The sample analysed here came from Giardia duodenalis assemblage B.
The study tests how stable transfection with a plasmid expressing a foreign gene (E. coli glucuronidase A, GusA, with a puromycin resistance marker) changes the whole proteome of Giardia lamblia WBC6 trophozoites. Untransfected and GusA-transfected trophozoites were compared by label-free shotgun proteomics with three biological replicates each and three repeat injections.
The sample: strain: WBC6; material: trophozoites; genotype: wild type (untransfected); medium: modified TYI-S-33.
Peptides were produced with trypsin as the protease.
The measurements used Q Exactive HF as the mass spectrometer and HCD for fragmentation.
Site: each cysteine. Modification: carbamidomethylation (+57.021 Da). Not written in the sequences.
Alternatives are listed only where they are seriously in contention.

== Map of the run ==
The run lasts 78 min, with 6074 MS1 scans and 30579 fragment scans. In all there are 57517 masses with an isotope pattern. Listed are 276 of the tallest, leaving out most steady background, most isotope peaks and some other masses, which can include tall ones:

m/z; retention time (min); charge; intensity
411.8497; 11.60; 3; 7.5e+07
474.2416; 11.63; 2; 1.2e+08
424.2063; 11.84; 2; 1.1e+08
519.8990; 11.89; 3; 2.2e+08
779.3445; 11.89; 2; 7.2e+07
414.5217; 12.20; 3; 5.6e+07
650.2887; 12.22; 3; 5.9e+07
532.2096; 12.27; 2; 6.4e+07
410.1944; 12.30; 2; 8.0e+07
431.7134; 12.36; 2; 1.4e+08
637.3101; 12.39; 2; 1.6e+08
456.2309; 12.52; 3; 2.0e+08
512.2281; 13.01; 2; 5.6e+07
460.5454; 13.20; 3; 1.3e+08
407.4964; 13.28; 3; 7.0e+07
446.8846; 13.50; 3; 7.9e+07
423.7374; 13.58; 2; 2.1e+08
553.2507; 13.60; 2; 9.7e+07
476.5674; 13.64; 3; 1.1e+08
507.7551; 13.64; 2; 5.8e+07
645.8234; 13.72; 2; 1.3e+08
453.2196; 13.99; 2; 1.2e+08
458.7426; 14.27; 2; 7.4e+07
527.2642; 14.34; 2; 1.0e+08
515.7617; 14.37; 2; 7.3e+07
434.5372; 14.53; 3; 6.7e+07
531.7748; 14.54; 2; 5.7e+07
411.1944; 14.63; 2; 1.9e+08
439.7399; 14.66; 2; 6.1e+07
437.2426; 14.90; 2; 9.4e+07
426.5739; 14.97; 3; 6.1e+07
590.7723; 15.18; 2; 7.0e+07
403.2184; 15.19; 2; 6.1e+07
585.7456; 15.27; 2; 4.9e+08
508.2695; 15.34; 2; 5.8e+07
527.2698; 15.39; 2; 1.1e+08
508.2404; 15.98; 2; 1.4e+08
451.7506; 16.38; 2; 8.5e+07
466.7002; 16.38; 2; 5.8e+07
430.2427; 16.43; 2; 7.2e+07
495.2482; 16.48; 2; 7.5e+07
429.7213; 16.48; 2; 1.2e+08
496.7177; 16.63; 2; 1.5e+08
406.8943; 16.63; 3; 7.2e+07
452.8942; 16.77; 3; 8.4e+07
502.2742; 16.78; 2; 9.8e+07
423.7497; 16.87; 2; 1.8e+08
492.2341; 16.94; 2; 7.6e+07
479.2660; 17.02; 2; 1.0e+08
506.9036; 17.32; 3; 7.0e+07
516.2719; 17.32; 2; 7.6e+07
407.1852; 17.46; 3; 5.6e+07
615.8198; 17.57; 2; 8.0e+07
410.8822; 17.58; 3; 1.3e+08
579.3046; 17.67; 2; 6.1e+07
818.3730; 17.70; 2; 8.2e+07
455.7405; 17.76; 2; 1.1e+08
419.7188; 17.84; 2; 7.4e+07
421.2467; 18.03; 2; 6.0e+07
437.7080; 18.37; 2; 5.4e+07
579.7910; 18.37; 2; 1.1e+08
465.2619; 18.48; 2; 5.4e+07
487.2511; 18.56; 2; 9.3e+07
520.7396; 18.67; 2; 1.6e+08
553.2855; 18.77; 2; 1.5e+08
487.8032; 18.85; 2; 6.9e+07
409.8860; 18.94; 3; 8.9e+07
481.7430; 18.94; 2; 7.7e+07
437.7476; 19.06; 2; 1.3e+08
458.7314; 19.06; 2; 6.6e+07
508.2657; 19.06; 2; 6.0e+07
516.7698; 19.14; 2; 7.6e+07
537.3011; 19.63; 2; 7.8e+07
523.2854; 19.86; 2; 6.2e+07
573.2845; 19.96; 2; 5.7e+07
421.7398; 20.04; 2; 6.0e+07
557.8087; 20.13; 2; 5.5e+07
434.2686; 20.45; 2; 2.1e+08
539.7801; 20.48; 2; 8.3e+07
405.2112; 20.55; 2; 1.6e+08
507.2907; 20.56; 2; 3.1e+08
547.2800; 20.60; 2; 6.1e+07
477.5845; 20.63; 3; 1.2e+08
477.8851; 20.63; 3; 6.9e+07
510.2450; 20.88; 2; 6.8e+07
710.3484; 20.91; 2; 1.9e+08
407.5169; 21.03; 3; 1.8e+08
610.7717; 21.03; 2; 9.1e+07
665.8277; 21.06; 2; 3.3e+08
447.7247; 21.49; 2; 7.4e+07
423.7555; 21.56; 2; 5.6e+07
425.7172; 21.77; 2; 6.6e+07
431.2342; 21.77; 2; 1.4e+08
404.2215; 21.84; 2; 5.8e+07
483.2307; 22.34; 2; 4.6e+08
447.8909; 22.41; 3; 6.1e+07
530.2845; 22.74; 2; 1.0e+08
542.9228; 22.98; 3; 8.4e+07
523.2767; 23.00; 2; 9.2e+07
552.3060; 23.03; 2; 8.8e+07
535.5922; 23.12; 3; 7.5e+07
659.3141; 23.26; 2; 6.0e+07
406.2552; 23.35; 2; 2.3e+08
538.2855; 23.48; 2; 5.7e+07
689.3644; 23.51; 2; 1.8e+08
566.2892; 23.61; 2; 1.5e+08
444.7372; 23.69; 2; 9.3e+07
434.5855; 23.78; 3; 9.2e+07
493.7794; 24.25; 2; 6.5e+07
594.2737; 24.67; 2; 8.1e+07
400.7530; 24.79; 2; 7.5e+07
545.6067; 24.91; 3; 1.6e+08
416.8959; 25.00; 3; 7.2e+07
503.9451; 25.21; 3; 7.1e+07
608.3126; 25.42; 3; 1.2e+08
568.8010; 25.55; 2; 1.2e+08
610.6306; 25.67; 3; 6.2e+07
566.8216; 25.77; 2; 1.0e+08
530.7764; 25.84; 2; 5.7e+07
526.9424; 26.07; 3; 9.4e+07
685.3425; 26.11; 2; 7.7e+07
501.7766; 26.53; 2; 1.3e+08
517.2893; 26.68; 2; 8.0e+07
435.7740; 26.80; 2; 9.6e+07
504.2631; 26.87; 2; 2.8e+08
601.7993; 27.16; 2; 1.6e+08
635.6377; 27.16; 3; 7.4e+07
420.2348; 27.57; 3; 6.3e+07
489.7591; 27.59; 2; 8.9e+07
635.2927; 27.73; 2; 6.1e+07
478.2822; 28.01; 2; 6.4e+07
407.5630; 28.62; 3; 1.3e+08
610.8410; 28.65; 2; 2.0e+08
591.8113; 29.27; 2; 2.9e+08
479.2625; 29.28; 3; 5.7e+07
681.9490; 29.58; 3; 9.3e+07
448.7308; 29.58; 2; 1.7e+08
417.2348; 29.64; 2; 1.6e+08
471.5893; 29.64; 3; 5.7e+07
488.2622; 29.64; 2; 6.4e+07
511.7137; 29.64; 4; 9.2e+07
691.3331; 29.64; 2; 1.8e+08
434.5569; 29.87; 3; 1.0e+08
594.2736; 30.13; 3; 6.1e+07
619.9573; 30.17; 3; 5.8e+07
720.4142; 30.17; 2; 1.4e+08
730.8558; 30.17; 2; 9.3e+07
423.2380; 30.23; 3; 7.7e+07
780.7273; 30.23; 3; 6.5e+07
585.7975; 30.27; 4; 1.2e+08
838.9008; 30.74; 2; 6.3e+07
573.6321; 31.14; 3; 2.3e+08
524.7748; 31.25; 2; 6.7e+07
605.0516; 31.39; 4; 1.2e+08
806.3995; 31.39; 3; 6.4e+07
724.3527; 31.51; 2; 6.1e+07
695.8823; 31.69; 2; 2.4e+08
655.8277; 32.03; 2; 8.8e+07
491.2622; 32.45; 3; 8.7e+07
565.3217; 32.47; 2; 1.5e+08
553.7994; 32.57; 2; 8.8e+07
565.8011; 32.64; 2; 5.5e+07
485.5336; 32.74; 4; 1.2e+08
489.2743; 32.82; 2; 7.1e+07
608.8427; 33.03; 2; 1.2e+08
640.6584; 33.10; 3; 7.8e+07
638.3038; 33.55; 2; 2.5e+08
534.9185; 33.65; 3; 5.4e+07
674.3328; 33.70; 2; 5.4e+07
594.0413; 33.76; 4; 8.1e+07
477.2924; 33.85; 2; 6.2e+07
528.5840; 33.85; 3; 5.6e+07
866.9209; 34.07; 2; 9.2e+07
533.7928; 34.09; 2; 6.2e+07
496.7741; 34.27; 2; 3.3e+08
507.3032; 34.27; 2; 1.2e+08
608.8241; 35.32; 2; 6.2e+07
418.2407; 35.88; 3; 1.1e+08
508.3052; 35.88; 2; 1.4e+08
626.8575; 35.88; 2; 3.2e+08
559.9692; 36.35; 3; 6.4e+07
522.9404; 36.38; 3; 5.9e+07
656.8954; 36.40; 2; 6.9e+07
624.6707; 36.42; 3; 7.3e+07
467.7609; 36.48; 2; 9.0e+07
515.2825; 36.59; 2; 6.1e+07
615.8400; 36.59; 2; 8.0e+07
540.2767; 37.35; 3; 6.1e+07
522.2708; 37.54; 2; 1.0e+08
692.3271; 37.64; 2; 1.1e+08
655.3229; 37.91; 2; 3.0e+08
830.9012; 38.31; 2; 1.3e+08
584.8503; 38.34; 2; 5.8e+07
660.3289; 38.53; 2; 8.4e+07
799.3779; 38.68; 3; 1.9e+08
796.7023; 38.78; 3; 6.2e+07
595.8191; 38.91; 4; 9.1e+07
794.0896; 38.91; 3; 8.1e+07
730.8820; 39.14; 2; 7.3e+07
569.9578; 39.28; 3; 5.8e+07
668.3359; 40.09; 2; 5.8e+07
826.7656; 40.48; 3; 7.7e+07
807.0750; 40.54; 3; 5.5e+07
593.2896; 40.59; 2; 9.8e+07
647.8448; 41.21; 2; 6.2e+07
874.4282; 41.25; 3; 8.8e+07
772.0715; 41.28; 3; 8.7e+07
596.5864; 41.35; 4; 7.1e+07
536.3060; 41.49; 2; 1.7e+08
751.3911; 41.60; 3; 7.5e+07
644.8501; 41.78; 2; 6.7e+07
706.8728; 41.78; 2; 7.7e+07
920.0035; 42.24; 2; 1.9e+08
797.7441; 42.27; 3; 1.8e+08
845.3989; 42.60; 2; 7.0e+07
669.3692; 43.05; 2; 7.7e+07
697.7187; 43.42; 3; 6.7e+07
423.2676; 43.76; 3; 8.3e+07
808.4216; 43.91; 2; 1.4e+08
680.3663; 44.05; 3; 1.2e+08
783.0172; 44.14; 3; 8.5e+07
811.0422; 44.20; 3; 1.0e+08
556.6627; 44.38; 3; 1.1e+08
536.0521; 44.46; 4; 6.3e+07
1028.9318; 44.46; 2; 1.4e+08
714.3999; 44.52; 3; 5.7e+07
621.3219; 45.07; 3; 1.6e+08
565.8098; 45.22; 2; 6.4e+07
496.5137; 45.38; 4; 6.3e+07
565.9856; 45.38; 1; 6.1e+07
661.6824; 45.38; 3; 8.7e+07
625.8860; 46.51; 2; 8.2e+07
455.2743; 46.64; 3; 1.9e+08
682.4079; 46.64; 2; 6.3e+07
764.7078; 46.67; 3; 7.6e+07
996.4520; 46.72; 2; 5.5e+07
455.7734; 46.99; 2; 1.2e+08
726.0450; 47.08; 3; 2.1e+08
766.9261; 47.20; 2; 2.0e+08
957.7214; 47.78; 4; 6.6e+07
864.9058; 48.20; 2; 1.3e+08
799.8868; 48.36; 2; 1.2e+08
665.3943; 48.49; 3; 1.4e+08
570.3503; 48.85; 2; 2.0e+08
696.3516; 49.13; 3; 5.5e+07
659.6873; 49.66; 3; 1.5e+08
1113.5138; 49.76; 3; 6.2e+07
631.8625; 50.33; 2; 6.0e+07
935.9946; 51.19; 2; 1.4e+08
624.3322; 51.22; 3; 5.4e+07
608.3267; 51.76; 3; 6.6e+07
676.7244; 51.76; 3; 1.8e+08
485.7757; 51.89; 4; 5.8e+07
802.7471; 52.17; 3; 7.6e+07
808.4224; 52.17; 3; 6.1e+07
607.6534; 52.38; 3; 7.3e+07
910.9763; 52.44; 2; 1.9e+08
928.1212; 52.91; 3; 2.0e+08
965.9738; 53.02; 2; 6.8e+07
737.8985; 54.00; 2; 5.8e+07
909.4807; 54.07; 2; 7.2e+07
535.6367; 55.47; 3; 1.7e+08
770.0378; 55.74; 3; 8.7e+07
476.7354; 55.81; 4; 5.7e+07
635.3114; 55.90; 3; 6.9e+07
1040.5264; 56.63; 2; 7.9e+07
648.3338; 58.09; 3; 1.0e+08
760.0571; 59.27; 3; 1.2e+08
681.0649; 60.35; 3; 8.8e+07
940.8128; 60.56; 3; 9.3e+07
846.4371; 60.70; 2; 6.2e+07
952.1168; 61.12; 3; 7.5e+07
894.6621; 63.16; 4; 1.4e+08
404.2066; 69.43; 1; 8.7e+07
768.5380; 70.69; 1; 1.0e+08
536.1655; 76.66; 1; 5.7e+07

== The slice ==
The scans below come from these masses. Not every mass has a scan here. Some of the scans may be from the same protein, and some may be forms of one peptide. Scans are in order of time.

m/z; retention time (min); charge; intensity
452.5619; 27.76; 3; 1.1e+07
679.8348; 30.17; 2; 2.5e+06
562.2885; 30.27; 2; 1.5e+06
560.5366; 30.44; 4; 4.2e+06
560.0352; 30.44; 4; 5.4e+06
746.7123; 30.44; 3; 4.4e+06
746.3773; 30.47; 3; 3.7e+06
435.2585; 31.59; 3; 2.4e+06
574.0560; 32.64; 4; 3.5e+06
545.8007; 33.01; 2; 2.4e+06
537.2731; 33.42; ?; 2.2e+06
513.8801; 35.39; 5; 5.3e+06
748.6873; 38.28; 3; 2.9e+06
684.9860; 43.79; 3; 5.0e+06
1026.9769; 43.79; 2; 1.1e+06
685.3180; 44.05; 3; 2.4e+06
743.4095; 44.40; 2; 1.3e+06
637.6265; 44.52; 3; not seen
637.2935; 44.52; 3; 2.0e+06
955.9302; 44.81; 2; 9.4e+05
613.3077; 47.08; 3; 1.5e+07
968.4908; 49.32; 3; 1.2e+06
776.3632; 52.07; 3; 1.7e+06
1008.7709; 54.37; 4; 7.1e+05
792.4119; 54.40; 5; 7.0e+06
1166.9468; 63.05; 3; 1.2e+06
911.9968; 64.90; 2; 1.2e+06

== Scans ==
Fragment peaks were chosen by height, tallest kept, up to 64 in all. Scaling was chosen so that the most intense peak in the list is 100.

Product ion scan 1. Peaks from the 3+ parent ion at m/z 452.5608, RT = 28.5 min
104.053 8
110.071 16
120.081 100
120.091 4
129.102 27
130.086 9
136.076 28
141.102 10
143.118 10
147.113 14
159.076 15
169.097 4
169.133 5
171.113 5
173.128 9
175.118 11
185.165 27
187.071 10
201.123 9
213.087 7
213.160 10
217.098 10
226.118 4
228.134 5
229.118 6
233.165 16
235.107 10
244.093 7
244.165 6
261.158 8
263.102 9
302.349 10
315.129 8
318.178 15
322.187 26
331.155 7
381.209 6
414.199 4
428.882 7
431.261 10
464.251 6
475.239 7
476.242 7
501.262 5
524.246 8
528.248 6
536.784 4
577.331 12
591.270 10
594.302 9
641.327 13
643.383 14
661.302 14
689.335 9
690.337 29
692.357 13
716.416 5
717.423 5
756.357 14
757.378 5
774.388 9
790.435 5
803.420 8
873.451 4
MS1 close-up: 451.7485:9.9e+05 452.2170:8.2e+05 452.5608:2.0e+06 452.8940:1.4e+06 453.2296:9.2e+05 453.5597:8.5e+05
Fragment ions:
imm(H): 110.07
imm(F): 120.08
a2: 141.10
b2: 169.10
y1: 175.12
internal GAV: 228.13
internal DAG: 244.09
internal DAGA: 315.13
y2: 322.19
y5++: 331.16
y12+++: 428.88
y9++: 501.26
y4: 524.25
y10++: 536.78
y5: 661.30
y6: 774.39
y7: 873.45
Best match: APDAGAVIHSDFR (prob. 99%)
Source protein: Obg-like ATPase 1 (QR46_3360, A0A132NRB9)

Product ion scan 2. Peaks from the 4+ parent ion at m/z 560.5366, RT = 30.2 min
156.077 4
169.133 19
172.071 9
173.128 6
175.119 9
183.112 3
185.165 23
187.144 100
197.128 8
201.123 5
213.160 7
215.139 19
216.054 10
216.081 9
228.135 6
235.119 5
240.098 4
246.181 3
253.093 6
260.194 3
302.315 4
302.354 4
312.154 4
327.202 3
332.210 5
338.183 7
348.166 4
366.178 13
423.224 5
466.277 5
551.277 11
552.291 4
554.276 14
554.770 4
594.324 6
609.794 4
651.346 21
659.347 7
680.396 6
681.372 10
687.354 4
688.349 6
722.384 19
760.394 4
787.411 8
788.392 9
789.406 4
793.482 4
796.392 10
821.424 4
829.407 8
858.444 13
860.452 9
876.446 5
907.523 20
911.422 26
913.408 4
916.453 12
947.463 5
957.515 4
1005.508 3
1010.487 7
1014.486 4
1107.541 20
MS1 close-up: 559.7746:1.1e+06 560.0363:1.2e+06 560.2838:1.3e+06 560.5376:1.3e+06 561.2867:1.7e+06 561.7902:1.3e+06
Fragment ions:
y1: 175.12
a2: 187.14
b2-H2O: 197.13
b2: 215.14
internal HP: 235.12
internal DH: 253.09
internal PVD: 312.15
y2: 338.18
internal LDH: 366.18
internal PPVE: 423.22
y3: 466.28
y9++: 554.28
y10-NH3++: 609.79
b6-H2O: 659.35
y5: 681.37
b18+++: 688.35
y6: 796.39
y14++: 829.41
y7: 911.42
y8: 1010.49
y9: 1107.54
Best match: TLLDHPPVEQPVDDSQKYR at M+2 (prob. 99%)

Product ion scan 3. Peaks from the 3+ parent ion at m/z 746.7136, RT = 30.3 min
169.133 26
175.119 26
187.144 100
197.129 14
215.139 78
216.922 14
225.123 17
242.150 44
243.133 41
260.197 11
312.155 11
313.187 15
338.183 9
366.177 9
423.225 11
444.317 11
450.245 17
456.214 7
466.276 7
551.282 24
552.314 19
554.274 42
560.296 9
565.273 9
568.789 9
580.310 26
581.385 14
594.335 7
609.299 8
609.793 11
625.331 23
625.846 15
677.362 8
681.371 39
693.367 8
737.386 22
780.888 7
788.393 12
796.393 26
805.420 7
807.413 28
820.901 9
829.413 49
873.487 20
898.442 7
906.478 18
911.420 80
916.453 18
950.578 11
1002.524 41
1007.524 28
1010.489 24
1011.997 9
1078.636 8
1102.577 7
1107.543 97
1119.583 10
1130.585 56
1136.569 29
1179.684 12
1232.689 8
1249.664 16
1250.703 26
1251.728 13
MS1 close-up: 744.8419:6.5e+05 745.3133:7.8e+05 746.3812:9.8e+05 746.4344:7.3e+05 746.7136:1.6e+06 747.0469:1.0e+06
Fragment ions:
y1: 175.12
a2: 187.14
b2-H2O: 197.13
b2: 215.14
internal PVD: 312.16
y2: 338.18
internal LDH: 366.18
internal PPVE: 423.23
y7++: 456.21
y3: 466.28
internal PPVEQ: 551.28
a5: 552.31
y9++: 554.27
b5: 580.31
y4: 594.34
y10-H2O++: 609.30
y10-NH3++: 609.79
b6: 677.36
y5: 681.37
y13++: 780.89
y6: 796.39
y14-NH3++: 820.90
y14++: 829.41
b8: 873.49
y7: 911.42
b9: 1002.52
y8: 1010.49
y17++: 1012.00
y9: 1107.54
b10: 1130.59
Best match: TLLDHPPVEQPVDDSQKYR at M+1 (prob. 99%)

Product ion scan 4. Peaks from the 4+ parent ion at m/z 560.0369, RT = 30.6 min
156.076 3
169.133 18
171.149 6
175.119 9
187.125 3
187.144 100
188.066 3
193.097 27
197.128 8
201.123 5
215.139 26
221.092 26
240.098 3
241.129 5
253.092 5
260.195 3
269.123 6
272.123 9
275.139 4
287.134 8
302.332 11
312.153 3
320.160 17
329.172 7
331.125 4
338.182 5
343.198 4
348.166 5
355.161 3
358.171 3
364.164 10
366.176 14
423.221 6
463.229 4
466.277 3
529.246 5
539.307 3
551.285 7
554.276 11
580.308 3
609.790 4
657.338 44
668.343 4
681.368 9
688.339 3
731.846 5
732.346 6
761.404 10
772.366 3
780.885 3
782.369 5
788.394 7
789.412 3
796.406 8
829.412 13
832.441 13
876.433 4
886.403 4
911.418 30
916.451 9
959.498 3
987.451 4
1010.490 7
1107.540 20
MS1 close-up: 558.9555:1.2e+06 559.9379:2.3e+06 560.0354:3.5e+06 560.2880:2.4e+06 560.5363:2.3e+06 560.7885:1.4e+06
Fragment ions:
y1: 175.12
a2: 187.14
b2-H2O: 197.13
b2: 215.14
internal DH: 253.09
internal PVD: 312.15
internal DSQ: 331.13
y2: 338.18
internal EQP: 355.16
internal LDH: 366.18
internal PPVE: 423.22
internal LDHP: 463.23
y3: 466.28
internal PPVEQ: 551.29
y9++: 554.28
b5: 580.31
y10-NH3++: 609.79
y5: 681.37
b18+++: 688.34
y13-NH3++: 772.37
y13++: 780.89
y14++: 829.41
y7: 911.42
y8: 1010.49
y9: 1107.54
Best match: TLLDHPPVEQPVDDSQKYR (prob. 99%)

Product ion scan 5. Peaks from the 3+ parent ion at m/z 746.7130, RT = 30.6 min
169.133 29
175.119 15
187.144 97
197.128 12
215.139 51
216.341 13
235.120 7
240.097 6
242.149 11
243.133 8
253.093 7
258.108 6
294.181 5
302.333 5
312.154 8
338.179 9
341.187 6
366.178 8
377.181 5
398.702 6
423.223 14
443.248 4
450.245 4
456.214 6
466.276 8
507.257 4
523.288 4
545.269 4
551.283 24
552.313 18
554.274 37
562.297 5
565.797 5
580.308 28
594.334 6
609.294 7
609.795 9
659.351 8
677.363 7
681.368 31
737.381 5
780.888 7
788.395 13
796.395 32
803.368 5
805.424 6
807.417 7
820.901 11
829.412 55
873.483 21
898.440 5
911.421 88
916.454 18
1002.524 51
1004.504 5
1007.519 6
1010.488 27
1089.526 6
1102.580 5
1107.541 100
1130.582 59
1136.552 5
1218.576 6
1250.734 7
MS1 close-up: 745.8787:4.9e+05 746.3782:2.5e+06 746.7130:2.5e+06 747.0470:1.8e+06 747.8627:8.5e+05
Fragment ions:
y1: 175.12
a2: 187.14
b2-H2O: 197.13
b2: 215.14
internal HP: 235.12
internal EQ-H2O: 240.10
internal DH: 253.09
internal EQ: 258.11
internal PPV: 294.18
internal PVD: 312.15
y2: 338.18
y5++: 341.19
internal LDH: 366.18
y6++: 398.70
internal PPVE: 423.22
b4: 443.25
y7++: 456.21
y3: 466.28
internal SQKY: 507.26
y9-H2O++: 545.27
internal PPVEQ: 551.28
a5: 552.31
y9++: 554.27
b5-H2O: 562.30
b10++: 565.80
b5: 580.31
y4: 594.33
y10-H2O++: 609.29
y10-NH3++: 609.80
b6-H2O: 659.35
b6: 677.36
y5: 681.37
y13++: 780.89
y6: 796.40
y14-NH3++: 820.90
y14++: 829.41
b8: 873.48
y7: 911.42
b9: 1002.52
y8: 1010.49
y9-H2O: 1089.53
y9: 1107.54
b10: 1130.58
y10-NH3: 1218.58
Best match: TLLDHPPVEQPVDDSQKYR at M+1 (prob. 99%)

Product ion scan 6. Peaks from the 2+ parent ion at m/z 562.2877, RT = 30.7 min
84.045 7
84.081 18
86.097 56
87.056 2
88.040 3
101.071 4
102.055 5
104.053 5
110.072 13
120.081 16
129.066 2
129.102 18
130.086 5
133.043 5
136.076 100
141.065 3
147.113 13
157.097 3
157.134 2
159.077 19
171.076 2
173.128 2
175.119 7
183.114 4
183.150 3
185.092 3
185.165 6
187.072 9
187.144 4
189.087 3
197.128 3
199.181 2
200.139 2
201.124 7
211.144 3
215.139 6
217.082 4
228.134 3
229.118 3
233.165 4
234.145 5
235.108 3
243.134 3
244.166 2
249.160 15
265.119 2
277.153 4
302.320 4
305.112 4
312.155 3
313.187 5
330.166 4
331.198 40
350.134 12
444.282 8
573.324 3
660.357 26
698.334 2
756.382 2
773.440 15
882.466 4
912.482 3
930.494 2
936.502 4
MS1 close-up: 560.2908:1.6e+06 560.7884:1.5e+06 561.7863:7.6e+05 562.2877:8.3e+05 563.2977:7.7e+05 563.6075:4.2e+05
Fragment ions:
imm(E-H2O): 84.05
imm(K-NH3): 84.08
imm(L/I): 86.10
a1: 88.04
imm(E): 102.06
y1-H2O: 129.10
y1-NH3: 130.09
imm(Y): 136.08
y1: 147.11
internal PS-CO: 157.10
a2: 159.08
internal LS-CO: 173.13
internal LS-H2O: 183.11
internal LP-CO: 183.15
internal PS: 185.09
b2: 187.07
internal SE-CO: 189.09
internal LS: 201.12
internal LP: 211.14
internal EL-CO: 215.14
internal SE: 217.08
y2: 234.15
internal AY: 235.11
internal EL: 243.13
internal YL-CO: 249.16
internal YL: 277.15
internal LSE-H2O: 312.16
y3-H2O: 313.19
internal LSE: 330.17
y3: 331.20
b3: 350.13
y4: 444.28
y5: 573.32
y6: 660.36
y7: 773.44
y8: 936.50
Best match: DAYLSELPSK at M+1 (prob. 99%)
Source protein: Obg-like ATPase 1 (QR46_3360, A0A132NRB9)

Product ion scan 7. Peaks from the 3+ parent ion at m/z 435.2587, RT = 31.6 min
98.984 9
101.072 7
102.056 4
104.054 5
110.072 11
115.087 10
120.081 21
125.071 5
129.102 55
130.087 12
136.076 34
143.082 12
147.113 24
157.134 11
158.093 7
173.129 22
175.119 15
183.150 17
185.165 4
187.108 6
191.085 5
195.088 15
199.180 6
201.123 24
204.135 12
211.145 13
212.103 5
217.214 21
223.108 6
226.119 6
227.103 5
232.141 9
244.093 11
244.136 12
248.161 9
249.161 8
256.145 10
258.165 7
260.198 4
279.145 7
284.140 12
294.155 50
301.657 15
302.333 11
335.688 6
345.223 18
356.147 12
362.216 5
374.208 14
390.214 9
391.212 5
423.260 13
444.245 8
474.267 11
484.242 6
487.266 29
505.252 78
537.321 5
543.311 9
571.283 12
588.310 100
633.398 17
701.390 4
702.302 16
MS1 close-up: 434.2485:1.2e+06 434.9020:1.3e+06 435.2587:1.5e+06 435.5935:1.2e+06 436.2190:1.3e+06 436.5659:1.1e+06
Fragment ions:
imm(Q): 101.07
y1-H2O: 129.10
y1-NH3: 130.09
imm(Y): 136.08
y1: 147.11
a2: 173.13
b2: 201.12
y2: 260.20
y3: 423.26
b4: 444.25
b5: 543.31
y5: 633.40
Best match: SLKDVQPIYLK (prob. 99%)
Source protein: Obg-like ATPase 1 (QR46_3360, A0A132NRB9)

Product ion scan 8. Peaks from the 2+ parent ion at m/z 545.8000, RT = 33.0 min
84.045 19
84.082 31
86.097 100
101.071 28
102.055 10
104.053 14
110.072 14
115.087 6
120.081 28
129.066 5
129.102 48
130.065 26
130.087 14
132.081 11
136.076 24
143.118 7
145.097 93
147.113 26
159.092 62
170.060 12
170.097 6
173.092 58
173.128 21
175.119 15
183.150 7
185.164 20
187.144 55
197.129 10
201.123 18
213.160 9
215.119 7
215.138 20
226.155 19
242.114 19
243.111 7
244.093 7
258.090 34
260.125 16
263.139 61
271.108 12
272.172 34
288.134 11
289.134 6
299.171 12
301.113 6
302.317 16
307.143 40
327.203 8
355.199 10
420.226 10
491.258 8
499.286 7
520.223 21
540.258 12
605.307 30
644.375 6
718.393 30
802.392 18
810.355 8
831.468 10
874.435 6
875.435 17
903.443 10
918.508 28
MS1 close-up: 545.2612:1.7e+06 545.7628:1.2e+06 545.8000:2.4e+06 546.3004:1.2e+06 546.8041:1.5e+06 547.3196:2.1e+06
Fragment ions:
imm(K-NH3): 84.08
imm(L/I): 86.10
y1-H2O: 129.10
y1-NH3: 130.09
a2: 145.10
y1: 147.11
b2: 173.09
b3-H2O: 242.11
b3: 260.13
y2-H2O: 289.13
internal INA: 299.17
y2: 307.14
b4-H2O: 355.20
y3: 420.23
y4: 491.26
y5: 605.31
y6: 718.39
y7: 831.47
y8: 918.51
Best match: TASLINAICK (prob. 99%)

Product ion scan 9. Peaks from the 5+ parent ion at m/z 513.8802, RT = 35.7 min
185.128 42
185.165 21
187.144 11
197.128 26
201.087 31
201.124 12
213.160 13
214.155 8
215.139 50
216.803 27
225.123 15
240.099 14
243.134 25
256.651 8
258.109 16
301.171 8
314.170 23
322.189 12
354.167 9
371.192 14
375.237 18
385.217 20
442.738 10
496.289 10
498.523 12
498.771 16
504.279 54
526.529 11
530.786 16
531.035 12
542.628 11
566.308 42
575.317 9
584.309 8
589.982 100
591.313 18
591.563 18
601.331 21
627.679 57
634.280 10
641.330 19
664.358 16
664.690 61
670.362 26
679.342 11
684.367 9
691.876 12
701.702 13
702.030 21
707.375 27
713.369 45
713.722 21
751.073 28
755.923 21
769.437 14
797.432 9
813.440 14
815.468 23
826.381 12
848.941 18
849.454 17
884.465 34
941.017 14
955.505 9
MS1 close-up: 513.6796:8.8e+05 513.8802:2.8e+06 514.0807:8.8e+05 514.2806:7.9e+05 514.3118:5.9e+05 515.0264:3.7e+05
Fragment ions: nothing assigned
Best match: not identified

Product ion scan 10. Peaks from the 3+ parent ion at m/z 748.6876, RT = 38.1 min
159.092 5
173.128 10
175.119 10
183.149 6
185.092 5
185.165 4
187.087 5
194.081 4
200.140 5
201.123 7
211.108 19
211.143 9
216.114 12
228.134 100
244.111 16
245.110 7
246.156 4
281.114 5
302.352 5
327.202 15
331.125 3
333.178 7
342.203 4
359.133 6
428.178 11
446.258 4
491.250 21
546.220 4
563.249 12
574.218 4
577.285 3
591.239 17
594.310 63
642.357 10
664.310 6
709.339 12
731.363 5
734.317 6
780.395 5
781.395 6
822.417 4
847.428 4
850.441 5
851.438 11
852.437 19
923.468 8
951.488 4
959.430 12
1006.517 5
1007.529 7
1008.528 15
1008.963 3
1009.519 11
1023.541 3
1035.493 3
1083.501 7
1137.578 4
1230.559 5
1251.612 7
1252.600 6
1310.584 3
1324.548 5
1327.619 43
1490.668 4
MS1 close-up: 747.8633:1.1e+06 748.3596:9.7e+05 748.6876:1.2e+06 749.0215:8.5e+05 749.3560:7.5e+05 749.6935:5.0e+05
Fragment ions:
y1: 175.12
internal PS: 185.09
a2: 200.14
b2-NH3: 211.11
b2: 228.13
y2: 246.16
b3: 327.20
internal SEN: 331.13
internal PSEN: 428.18
y5-NH3: 577.29
internal PSENY: 591.24
y5: 594.31
y11++: 664.31
y6: 709.34
internal PFCTID: 734.32
y7: 822.42
y8: 923.47
y16++: 959.43
y17++: 1008.96
y9: 1083.50
y10: 1230.56
y11-NH3: 1310.58
y11: 1327.62
Best match: VQVPSENYPFCTIDPNHAR (prob. 99%)
Source protein: Obg-like ATPase 1 (QR46_3360, A0A132NRB9)

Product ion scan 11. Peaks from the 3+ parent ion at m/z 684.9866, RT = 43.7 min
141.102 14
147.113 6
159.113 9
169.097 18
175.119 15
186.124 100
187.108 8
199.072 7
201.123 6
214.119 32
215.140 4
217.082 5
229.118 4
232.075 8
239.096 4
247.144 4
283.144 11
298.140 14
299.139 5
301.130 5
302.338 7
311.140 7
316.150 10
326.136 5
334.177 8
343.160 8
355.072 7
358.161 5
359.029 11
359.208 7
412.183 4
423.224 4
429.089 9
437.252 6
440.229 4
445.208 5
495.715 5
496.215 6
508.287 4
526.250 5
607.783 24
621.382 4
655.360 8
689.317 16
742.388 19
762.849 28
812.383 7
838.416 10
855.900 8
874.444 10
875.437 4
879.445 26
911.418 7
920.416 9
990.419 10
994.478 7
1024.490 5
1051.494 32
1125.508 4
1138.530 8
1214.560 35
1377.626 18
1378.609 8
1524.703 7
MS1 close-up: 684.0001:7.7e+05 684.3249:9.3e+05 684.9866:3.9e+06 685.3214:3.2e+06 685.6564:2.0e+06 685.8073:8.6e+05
Fragment ions:
internal SV-CO: 159.11
internal SV-H2O: 169.10
y1: 175.12
a2: 186.12
internal SV: 187.11
internal ES-H2O: 199.07
internal VE-CO: 201.12
b2: 214.12
internal ES: 217.08
internal VE: 229.12
internal VF: 247.14
internal FY-CO: 283.14
internal VES-H2O: 298.14
internal FY: 311.14
internal VES: 316.15
b3-NH3: 326.14
internal SVF: 334.18
b3: 343.16
b4-H2O: 412.18
y3: 437.25
y7++: 440.23
y4: 508.29
y9++: 526.25
y10++: 607.78
y5: 655.36
y11++: 689.32
y6: 742.39
y12++: 762.85
y13++: 812.38
y14++: 855.90
y7: 879.45
y15-H2O++: 911.42
y15++: 920.42
y8: 994.48
y9: 1051.49
y10: 1214.56
y11: 1377.63
y12: 1524.70
Best match: NVESVFYYGDHSFAYVR (prob. 99%)

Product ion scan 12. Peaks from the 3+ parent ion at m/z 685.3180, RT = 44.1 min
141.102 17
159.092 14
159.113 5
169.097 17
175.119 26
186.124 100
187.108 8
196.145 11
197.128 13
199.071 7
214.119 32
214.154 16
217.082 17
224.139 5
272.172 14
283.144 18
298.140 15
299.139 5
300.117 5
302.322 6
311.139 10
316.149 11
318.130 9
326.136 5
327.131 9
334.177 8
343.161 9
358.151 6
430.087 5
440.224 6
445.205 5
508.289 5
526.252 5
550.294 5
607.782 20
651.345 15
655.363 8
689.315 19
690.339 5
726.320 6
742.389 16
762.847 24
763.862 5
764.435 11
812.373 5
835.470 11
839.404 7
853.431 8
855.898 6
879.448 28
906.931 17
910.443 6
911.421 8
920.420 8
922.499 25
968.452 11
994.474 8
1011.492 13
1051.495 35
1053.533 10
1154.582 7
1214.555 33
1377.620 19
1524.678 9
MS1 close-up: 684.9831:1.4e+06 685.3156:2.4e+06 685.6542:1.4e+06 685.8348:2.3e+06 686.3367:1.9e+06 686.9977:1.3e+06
Fragment ions:
internal SV-CO: 159.11
internal SV-H2O: 169.10
y1: 175.12
a2: 186.12
internal SV: 187.11
internal ES-H2O: 199.07
b2: 214.12
internal ES: 217.08
internal FY-CO: 283.14
internal VES-H2O: 298.14
internal YY-CO: 299.14
internal FY: 311.14
internal VES: 316.15
b3-NH3: 326.14
internal YY: 327.13
internal SVF: 334.18
b3: 343.16
y7++: 440.22
y4: 508.29
y9++: 526.25
y10++: 607.78
y11++: 689.32
y6: 742.39
y12++: 762.85
y14++: 855.90
y7: 879.45
y15-H2O++: 911.42
y15++: 920.42
y8: 994.47
y9: 1051.50
y10: 1214.56
y11: 1377.62
y12: 1524.68
Best match: NVESVFYYGDHSFAYVR at M+1 (prob. 99%)

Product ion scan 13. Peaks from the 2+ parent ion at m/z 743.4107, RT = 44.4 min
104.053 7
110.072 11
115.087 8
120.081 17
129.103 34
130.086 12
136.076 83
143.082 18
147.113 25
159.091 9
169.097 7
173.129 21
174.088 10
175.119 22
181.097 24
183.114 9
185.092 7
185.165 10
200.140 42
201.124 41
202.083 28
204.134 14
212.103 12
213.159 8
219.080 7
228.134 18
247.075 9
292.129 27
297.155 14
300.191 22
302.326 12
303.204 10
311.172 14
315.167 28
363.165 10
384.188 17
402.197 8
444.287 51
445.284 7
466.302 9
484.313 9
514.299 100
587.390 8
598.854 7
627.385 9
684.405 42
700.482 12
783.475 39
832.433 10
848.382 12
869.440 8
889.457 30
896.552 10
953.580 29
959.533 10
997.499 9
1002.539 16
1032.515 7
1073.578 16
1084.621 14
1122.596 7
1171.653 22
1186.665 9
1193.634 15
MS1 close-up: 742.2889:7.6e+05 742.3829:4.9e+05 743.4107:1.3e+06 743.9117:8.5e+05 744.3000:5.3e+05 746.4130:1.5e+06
Fragment ions:
imm(M): 104.05
y1-H2O: 129.10
y1-NH3: 130.09
y1: 147.11
a2: 174.09
b2: 202.08
y2: 204.13
b3-H2O: 297.16
y3: 303.20
internal PNV: 311.17
b3: 315.17
b4-H2O: 384.19
b4: 402.20
y5: 514.30
y6: 627.39
y7: 684.41
y8: 783.48
y9: 896.55
y10: 953.58
y11: 1084.62
y12: 1171.65
Best match: NSLSMGIVGLPNVGK (prob. 99%)
Source protein: Obg-like ATPase 1 (QR46_3360, A0A132NRB9)

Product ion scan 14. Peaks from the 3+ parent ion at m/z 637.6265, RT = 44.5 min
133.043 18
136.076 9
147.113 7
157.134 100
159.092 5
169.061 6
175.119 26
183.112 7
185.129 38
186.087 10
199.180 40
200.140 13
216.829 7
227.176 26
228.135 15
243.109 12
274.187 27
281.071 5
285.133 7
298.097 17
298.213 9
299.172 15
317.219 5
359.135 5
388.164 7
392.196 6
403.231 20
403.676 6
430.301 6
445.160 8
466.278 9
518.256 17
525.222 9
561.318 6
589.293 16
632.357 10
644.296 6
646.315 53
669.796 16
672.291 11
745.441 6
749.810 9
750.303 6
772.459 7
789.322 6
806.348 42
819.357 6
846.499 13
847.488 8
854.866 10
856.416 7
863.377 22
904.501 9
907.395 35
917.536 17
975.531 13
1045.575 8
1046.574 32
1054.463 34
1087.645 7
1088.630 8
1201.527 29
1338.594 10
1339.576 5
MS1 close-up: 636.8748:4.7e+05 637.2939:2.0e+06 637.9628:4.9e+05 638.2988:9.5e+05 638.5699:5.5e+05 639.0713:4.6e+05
Fragment ions:
imm(C(cam)): 133.04
a2: 157.13
y1: 175.12
b2: 185.13
internal LN-CO: 200.14
internal LN: 228.14
y2: 274.19
internal HF: 285.13
internal CH: 298.10
b3: 299.17
internal NLC: 388.16
y3: 403.23
y7++: 403.68
y4: 518.26
internal NLCH: 525.22
y5: 589.29
y6: 646.32
y11++: 669.80
y12++: 749.81
y7-NH3: 789.32
y7: 806.35
y14-NH3++: 854.87
b7: 856.42
y14++: 863.38
y8: 907.40
y9: 1054.46
y10: 1201.53
y11: 1338.59
Best match: ALNLCHFFTCGADEVR at M+1 (prob. 99%)
Source protein: Obg-like ATPase 1 (QR46_3360, A0A132NRB9)

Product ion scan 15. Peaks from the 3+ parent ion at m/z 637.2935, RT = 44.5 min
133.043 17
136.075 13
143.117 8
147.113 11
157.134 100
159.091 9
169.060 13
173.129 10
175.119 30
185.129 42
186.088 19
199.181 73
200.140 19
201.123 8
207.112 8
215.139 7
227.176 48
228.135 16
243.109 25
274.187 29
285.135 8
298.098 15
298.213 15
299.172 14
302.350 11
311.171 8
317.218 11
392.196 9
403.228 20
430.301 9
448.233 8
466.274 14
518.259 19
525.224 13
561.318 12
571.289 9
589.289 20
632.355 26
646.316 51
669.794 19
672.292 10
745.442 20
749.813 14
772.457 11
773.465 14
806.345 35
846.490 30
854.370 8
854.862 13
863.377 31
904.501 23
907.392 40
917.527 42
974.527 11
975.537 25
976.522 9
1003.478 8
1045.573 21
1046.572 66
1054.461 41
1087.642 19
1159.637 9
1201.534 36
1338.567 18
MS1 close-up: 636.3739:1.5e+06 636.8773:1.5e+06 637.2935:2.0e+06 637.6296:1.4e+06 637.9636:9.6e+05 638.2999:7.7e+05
Fragment ions:
imm(C(cam)): 133.04
a2: 157.13
y1: 175.12
b2: 185.13
internal LN-CO: 200.14
internal LN: 228.14
y2: 274.19
internal HF: 285.14
internal CH: 298.10
b3: 299.17
y3: 403.23
y4: 518.26
internal NLCH: 525.22
y5-H2O: 571.29
y5: 589.29
y6: 646.32
y11++: 669.79
y12++: 749.81
y7: 806.35
y14-H2O++: 854.37
y14-NH3++: 854.86
y14++: 863.38
y8: 907.39
b8: 1003.48
y9: 1054.46
y10: 1201.53
Best match: ALNLCHFFTCGADEVR (prob. 99%)
Source protein: Obg-like ATPase 1 (QR46_3360, A0A132NRB9)

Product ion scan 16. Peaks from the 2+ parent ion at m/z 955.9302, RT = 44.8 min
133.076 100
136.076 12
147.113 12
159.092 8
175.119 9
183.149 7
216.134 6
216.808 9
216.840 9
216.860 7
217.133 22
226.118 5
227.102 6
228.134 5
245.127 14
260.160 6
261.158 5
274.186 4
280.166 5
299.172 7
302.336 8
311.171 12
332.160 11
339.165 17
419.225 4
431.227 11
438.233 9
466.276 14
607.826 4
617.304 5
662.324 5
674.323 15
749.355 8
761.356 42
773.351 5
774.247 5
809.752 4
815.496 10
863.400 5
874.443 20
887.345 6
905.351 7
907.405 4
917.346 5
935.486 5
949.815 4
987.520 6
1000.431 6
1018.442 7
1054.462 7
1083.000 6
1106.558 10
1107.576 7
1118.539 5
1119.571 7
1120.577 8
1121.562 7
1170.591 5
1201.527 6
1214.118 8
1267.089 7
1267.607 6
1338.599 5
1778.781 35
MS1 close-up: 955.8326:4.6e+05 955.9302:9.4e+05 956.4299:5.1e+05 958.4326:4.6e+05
Fragment ions:
y1: 175.12
y2: 274.19
y8: 907.41
y9: 1054.46
y10: 1201.53
y11: 1338.60
Best match: ALN[Deamidated]LCHFFTCGADEVR (prob. 40%) / ALNLCHFFTCGADEVR at M+1 (prob. 40%) / another sequence or form (prob. 20%)
Source protein: Obg-like ATPase 1 (QR46_3360, A0A132NRB9), if the peptide is right

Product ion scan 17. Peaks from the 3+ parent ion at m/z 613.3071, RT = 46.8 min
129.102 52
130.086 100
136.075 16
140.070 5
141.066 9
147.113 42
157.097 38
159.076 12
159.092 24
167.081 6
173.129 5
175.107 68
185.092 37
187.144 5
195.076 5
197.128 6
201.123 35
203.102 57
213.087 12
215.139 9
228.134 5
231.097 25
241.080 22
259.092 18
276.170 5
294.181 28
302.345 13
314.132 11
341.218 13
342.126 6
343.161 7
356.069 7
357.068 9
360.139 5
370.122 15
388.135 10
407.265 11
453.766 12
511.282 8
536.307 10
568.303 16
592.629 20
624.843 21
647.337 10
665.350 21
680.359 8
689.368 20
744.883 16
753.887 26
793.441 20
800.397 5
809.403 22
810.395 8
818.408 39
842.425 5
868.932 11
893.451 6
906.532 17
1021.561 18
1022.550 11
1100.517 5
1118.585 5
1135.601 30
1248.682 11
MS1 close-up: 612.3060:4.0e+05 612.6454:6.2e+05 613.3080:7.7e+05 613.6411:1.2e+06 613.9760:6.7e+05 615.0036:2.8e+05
Fragment ions:
y1-H2O: 129.10
y1-NH3: 130.09
y1: 147.11
a2: 175.11
b2-H2O: 185.09
b2: 203.10
internal TE-H2O: 213.09
internal LN: 228.13
internal TE: 231.10
internal EE-H2O: 241.08
internal EE: 259.09
y2-H2O: 276.17
y2: 294.18
b3-H2O: 314.13
internal LND: 343.16
internal TEE: 360.14
internal EEE-H2O: 370.12
internal EEE: 388.14
y3: 407.27
y7++: 453.77
y8++: 511.28
y4: 536.31
y9++: 568.30
y10++: 624.84
y5-H2O: 647.34
y5: 665.35
y11-H2O++: 680.36
y11++: 689.37
y12-H2O++: 744.88
y12++: 753.89
y6: 793.44
y13-H2O++: 809.40
y13++: 818.41
y14++: 868.93
y7: 906.53
y8: 1021.56
y9: 1135.60
y10: 1248.68
Best match: TTEEELNDLKEELFK (prob. 99%)

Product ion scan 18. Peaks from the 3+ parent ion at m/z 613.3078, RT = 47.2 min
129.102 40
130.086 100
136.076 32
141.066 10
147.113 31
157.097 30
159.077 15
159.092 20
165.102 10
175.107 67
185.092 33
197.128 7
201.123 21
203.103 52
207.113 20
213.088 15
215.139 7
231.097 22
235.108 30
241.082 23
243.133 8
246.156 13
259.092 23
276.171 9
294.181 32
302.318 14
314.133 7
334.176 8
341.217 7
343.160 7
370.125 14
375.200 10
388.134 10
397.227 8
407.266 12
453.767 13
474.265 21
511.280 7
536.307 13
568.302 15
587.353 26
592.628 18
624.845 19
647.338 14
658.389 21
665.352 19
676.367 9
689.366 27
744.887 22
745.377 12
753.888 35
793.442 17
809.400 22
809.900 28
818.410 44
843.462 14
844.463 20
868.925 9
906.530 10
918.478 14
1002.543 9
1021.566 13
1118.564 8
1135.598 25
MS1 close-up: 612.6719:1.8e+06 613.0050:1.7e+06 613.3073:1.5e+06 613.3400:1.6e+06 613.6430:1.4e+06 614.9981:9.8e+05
The same precursor as scan 17 and at about the same time. Shared peaks include that scan's y8++, y9, y9++, y10++, y11++, y12++, y13++ and y14++.
Fragment ions:
y1-H2O: 129.10
y1-NH3: 130.09
y1: 147.11
a2: 175.11
b2-H2O: 185.09
b2: 203.10
internal TE-H2O: 213.09
internal EL-CO: 215.14
internal TE: 231.10
internal EE-H2O: 241.08
internal EL: 243.13
internal EE: 259.09
y2-H2O: 276.17
y2: 294.18
b3-H2O: 314.13
internal LND: 343.16
internal EEE-H2O: 370.13
internal EEE: 388.13
y6++: 397.23
y3: 407.27
y7++: 453.77
y8++: 511.28
y4: 536.31
y9++: 568.30
y10++: 624.85
y5-H2O: 647.34
y5: 665.35
y11++: 689.37
y12-H2O++: 744.89
y12-NH3++: 745.38
y12++: 753.89
y6: 793.44
y13-H2O++: 809.40
y13-NH3++: 809.90
y13++: 818.41
y14++: 868.93
y7: 906.53
y8: 1021.57
y9-NH3: 1118.56
y9: 1135.60
Best match: TTEEELNDLKEELFK (prob. 99%)

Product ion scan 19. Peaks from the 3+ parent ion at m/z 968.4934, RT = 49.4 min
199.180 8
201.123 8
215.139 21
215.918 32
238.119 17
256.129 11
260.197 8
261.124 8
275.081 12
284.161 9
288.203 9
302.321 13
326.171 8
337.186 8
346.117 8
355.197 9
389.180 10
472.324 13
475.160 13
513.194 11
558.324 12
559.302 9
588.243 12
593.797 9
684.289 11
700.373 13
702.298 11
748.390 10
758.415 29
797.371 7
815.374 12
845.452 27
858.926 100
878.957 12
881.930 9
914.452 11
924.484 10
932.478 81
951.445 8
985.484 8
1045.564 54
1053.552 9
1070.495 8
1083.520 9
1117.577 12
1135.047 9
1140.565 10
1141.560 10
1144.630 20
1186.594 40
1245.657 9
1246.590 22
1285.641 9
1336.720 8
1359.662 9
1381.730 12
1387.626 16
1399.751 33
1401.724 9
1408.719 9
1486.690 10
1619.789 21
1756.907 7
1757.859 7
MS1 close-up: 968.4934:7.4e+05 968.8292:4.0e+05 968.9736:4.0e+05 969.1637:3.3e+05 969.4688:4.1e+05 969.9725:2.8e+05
Fragment ions:
internal LS: 201.12
b2: 215.14
internal PGT-H2O: 238.12
internal PGT: 256.13
y2: 288.20
b3-H2O: 326.17
internal PGTV: 355.20
y4: 472.32
b7-H2O: 684.29
y14++: 700.37
b7: 702.30
y15-H2O++: 748.39
y7: 758.42
b8-H2O: 797.37
b8: 815.37
y8: 845.45
y9: 932.48
y10: 1045.56
b11-H2O: 1070.50
y11: 1144.63
y14-H2O: 1381.73
y14: 1399.75
b15-NH3: 1486.69
Best match: TIEDADGITATLSTNPGTVISSGNDALIR at M+1 (prob. 85%) / another sequence or form (prob. 15%)

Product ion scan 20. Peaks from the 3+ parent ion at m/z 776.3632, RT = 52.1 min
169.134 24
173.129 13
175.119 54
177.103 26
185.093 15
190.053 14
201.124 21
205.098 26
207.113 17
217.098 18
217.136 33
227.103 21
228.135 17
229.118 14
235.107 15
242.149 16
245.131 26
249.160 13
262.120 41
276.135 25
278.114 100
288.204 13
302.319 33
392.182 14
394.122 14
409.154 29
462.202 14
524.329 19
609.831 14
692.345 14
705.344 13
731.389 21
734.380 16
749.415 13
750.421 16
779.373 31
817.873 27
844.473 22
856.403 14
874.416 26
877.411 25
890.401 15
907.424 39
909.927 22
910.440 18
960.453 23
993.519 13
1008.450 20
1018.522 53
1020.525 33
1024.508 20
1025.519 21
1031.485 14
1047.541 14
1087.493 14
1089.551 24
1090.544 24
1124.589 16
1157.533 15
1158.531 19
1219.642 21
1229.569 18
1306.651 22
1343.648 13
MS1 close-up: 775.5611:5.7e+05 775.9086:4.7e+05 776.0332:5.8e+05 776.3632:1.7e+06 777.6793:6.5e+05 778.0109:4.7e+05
Fragment ions:
y1: 175.12
b6: 692.35
y13++: 817.87
y7-NH3: 856.40
y14++: 874.42
y15++: 909.93
y16++: 960.45
y10-NH3: 1229.57
Best match: YGWTALMWAVCNREPGCVR at M+1 (prob. 85%) / another sequence or form (prob. 15%)

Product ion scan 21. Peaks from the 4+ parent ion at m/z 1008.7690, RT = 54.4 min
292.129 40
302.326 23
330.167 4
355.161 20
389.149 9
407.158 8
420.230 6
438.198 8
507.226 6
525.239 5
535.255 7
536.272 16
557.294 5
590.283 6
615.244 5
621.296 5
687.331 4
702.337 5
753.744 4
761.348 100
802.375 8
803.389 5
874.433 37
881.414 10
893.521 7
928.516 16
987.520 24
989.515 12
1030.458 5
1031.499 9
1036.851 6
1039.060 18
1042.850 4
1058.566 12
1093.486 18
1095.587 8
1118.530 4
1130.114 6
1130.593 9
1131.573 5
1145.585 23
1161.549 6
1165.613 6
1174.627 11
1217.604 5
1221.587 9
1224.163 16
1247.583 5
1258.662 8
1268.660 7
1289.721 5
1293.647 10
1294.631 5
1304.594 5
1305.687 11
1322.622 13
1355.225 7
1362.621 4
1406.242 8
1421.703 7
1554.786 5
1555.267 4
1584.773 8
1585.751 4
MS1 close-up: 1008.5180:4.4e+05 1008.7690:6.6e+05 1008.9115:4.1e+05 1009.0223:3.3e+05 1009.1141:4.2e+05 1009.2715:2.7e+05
Fragment ions: nothing assigned
Best match: no confident match

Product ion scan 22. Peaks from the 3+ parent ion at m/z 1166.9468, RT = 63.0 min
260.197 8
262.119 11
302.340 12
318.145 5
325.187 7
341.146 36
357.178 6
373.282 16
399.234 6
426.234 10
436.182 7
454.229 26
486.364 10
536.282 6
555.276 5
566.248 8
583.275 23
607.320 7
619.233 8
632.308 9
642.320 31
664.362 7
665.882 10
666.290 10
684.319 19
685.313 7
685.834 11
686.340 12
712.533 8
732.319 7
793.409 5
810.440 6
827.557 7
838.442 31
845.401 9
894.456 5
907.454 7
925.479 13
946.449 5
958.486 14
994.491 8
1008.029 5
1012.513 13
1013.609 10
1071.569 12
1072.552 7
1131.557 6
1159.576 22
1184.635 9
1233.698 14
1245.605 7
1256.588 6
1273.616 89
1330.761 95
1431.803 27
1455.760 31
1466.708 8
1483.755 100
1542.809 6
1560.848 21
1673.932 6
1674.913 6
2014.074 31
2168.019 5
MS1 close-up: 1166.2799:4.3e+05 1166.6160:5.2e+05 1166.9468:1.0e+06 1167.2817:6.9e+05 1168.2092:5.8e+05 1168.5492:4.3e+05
Fragment ions:
y2: 260.20
internal FN: 262.12
internal PGY: 318.15
internal NPL: 325.19
internal NEP: 341.15
internal IEN: 357.18
y3: 373.28
b3: 399.23
internal SSFN: 436.18
b8-H2O++: 454.23
y4: 486.36
internal PENLE: 583.28
internal PGYADD: 619.23
internal PVSSFN: 632.31
b5: 642.32
internal PLPENL: 664.36
y12++: 665.88
internal PENLET: 684.32
b12++: 685.83
b12++ iso1: 686.34
y6: 712.53
y7: 827.56
b7: 838.44
b8-H2O: 907.45
b8: 925.48
b9-H2O: 994.49
b9: 1012.51
b10: 1159.58
y11: 1233.70
b11-NH3: 1256.59
b11: 1273.62
y12: 1330.76
y13: 1431.80
a13: 1455.76
b13: 1483.76
y14: 1560.85
y15: 1673.93
y18: 2014.07
Best match: RIENEPVSSFNPLPENLETPGYADDLLILIK at M+2 (prob. 95%)

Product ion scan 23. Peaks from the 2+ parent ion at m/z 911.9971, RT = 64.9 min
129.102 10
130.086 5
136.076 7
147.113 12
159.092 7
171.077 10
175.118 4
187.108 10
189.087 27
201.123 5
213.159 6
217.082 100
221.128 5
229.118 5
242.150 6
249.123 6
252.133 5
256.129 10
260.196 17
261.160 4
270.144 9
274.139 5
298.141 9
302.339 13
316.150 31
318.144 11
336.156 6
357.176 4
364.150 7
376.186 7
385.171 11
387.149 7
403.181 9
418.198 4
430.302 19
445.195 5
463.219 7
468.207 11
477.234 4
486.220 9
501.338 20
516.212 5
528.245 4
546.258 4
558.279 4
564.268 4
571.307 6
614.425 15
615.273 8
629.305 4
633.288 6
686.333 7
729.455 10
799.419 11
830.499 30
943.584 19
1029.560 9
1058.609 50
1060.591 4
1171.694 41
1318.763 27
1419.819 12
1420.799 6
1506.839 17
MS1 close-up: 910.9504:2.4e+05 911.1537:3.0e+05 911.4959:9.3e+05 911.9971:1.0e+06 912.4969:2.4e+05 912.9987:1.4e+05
Fragment ions:
y1-H2O: 129.10
y1-NH3: 130.09
y1: 147.11
internal VS: 187.11
a2: 189.09
internal EV-CO: 201.12
b2: 217.08
internal TF-CO: 221.13
internal EV: 229.12
internal IAG: 242.15
internal TF: 249.12
y2: 260.20
internal FL: 261.16
b3-H2O: 298.14
b3: 316.15
internal STF-H2O: 318.14
internal STF: 336.16
internal DIAG: 357.18
internal FLD: 376.19
b4-H2O: 385.17
b4: 403.18
y4: 430.30
internal DITD: 445.20
internal TFLD: 477.23
b5-H2O: 486.22
y5: 501.34
y6: 614.43
b6-H2O: 633.29
y7: 729.46
y8: 830.50
y9: 943.58
y10: 1058.61
y11: 1171.69
y12: 1318.76
y13: 1419.82
y14: 1506.84
Best match: SEVSTFLDITDIAGLIK at M+1 (prob. 99%)
Source protein: Obg-like ATPase 1 (QR46_3360, A0A132NRB9)

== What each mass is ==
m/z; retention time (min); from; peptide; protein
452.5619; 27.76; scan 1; APDAGAVIHSDFR; Obg-like ATPase 1 (A0A132NRB9)
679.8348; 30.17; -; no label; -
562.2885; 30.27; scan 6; DAYLSELPSK at M+1; Obg-like ATPase 1 (A0A132NRB9)
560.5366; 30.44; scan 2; TLLDHPPVEQPVDDSQKYR at M+2; -
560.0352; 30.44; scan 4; TLLDHPPVEQPVDDSQKYR; -
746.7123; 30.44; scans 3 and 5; TLLDHPPVEQPVDDSQKYR at M+1; -
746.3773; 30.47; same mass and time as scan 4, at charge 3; TLLDHPPVEQPVDDSQKYR; -
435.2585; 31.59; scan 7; SLKDVQPIYLK; Obg-like ATPase 1 (A0A132NRB9)
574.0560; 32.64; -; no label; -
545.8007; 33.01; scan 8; TASLINAICK; -
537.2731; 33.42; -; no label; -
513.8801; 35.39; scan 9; no label; -
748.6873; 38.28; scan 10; VQVPSENYPFCTIDPNHAR; Obg-like ATPase 1 (A0A132NRB9)
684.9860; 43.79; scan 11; NVESVFYYGDHSFAYVR; -
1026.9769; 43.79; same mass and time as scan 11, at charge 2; NVESVFYYGDHSFAYVR; -
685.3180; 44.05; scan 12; NVESVFYYGDHSFAYVR at M+1; -
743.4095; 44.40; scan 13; NSLSMGIVGLPNVGK; Obg-like ATPase 1 (A0A132NRB9)
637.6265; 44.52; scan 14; ALNLCHFFTCGADEVR at M+1; Obg-like ATPase 1 (A0A132NRB9)
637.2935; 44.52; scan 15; ALNLCHFFTCGADEVR; Obg-like ATPase 1 (A0A132NRB9)
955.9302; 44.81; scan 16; ALN[Deamidated]LCHFFTCGADEVR (only a guess); Obg-like ATPase 1 (A0A132NRB9), if the peptide is right
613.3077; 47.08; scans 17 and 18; TTEEELNDLKEELFK; -
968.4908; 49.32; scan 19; TIEDADGITATLSTNPGTVISSGNDALIR at M+1; -
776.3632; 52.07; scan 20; YGWTALMWAVCNREPGCVR at M+1; -
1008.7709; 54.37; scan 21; no label; -
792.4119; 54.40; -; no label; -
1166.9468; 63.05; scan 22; RIENEPVSSFNPLPENLETPGYADDLLILIK at M+2; -
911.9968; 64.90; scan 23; SEVSTFLDITDIAGLIK at M+1; Obg-like ATPase 1 (A0A132NRB9)

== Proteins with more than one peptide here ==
- Scans 1, 6, 7, 10, 13, 14, 15 and 23: 7 peptides of Obg-like ATPase 1 (QR46_3360, A0A132NRB9). These scans cover residues 23-37, 47-65, 84-100, 180-190, 281-290, 313-328 and 338-350 of its 406 residues. Scan 16 may belong here too.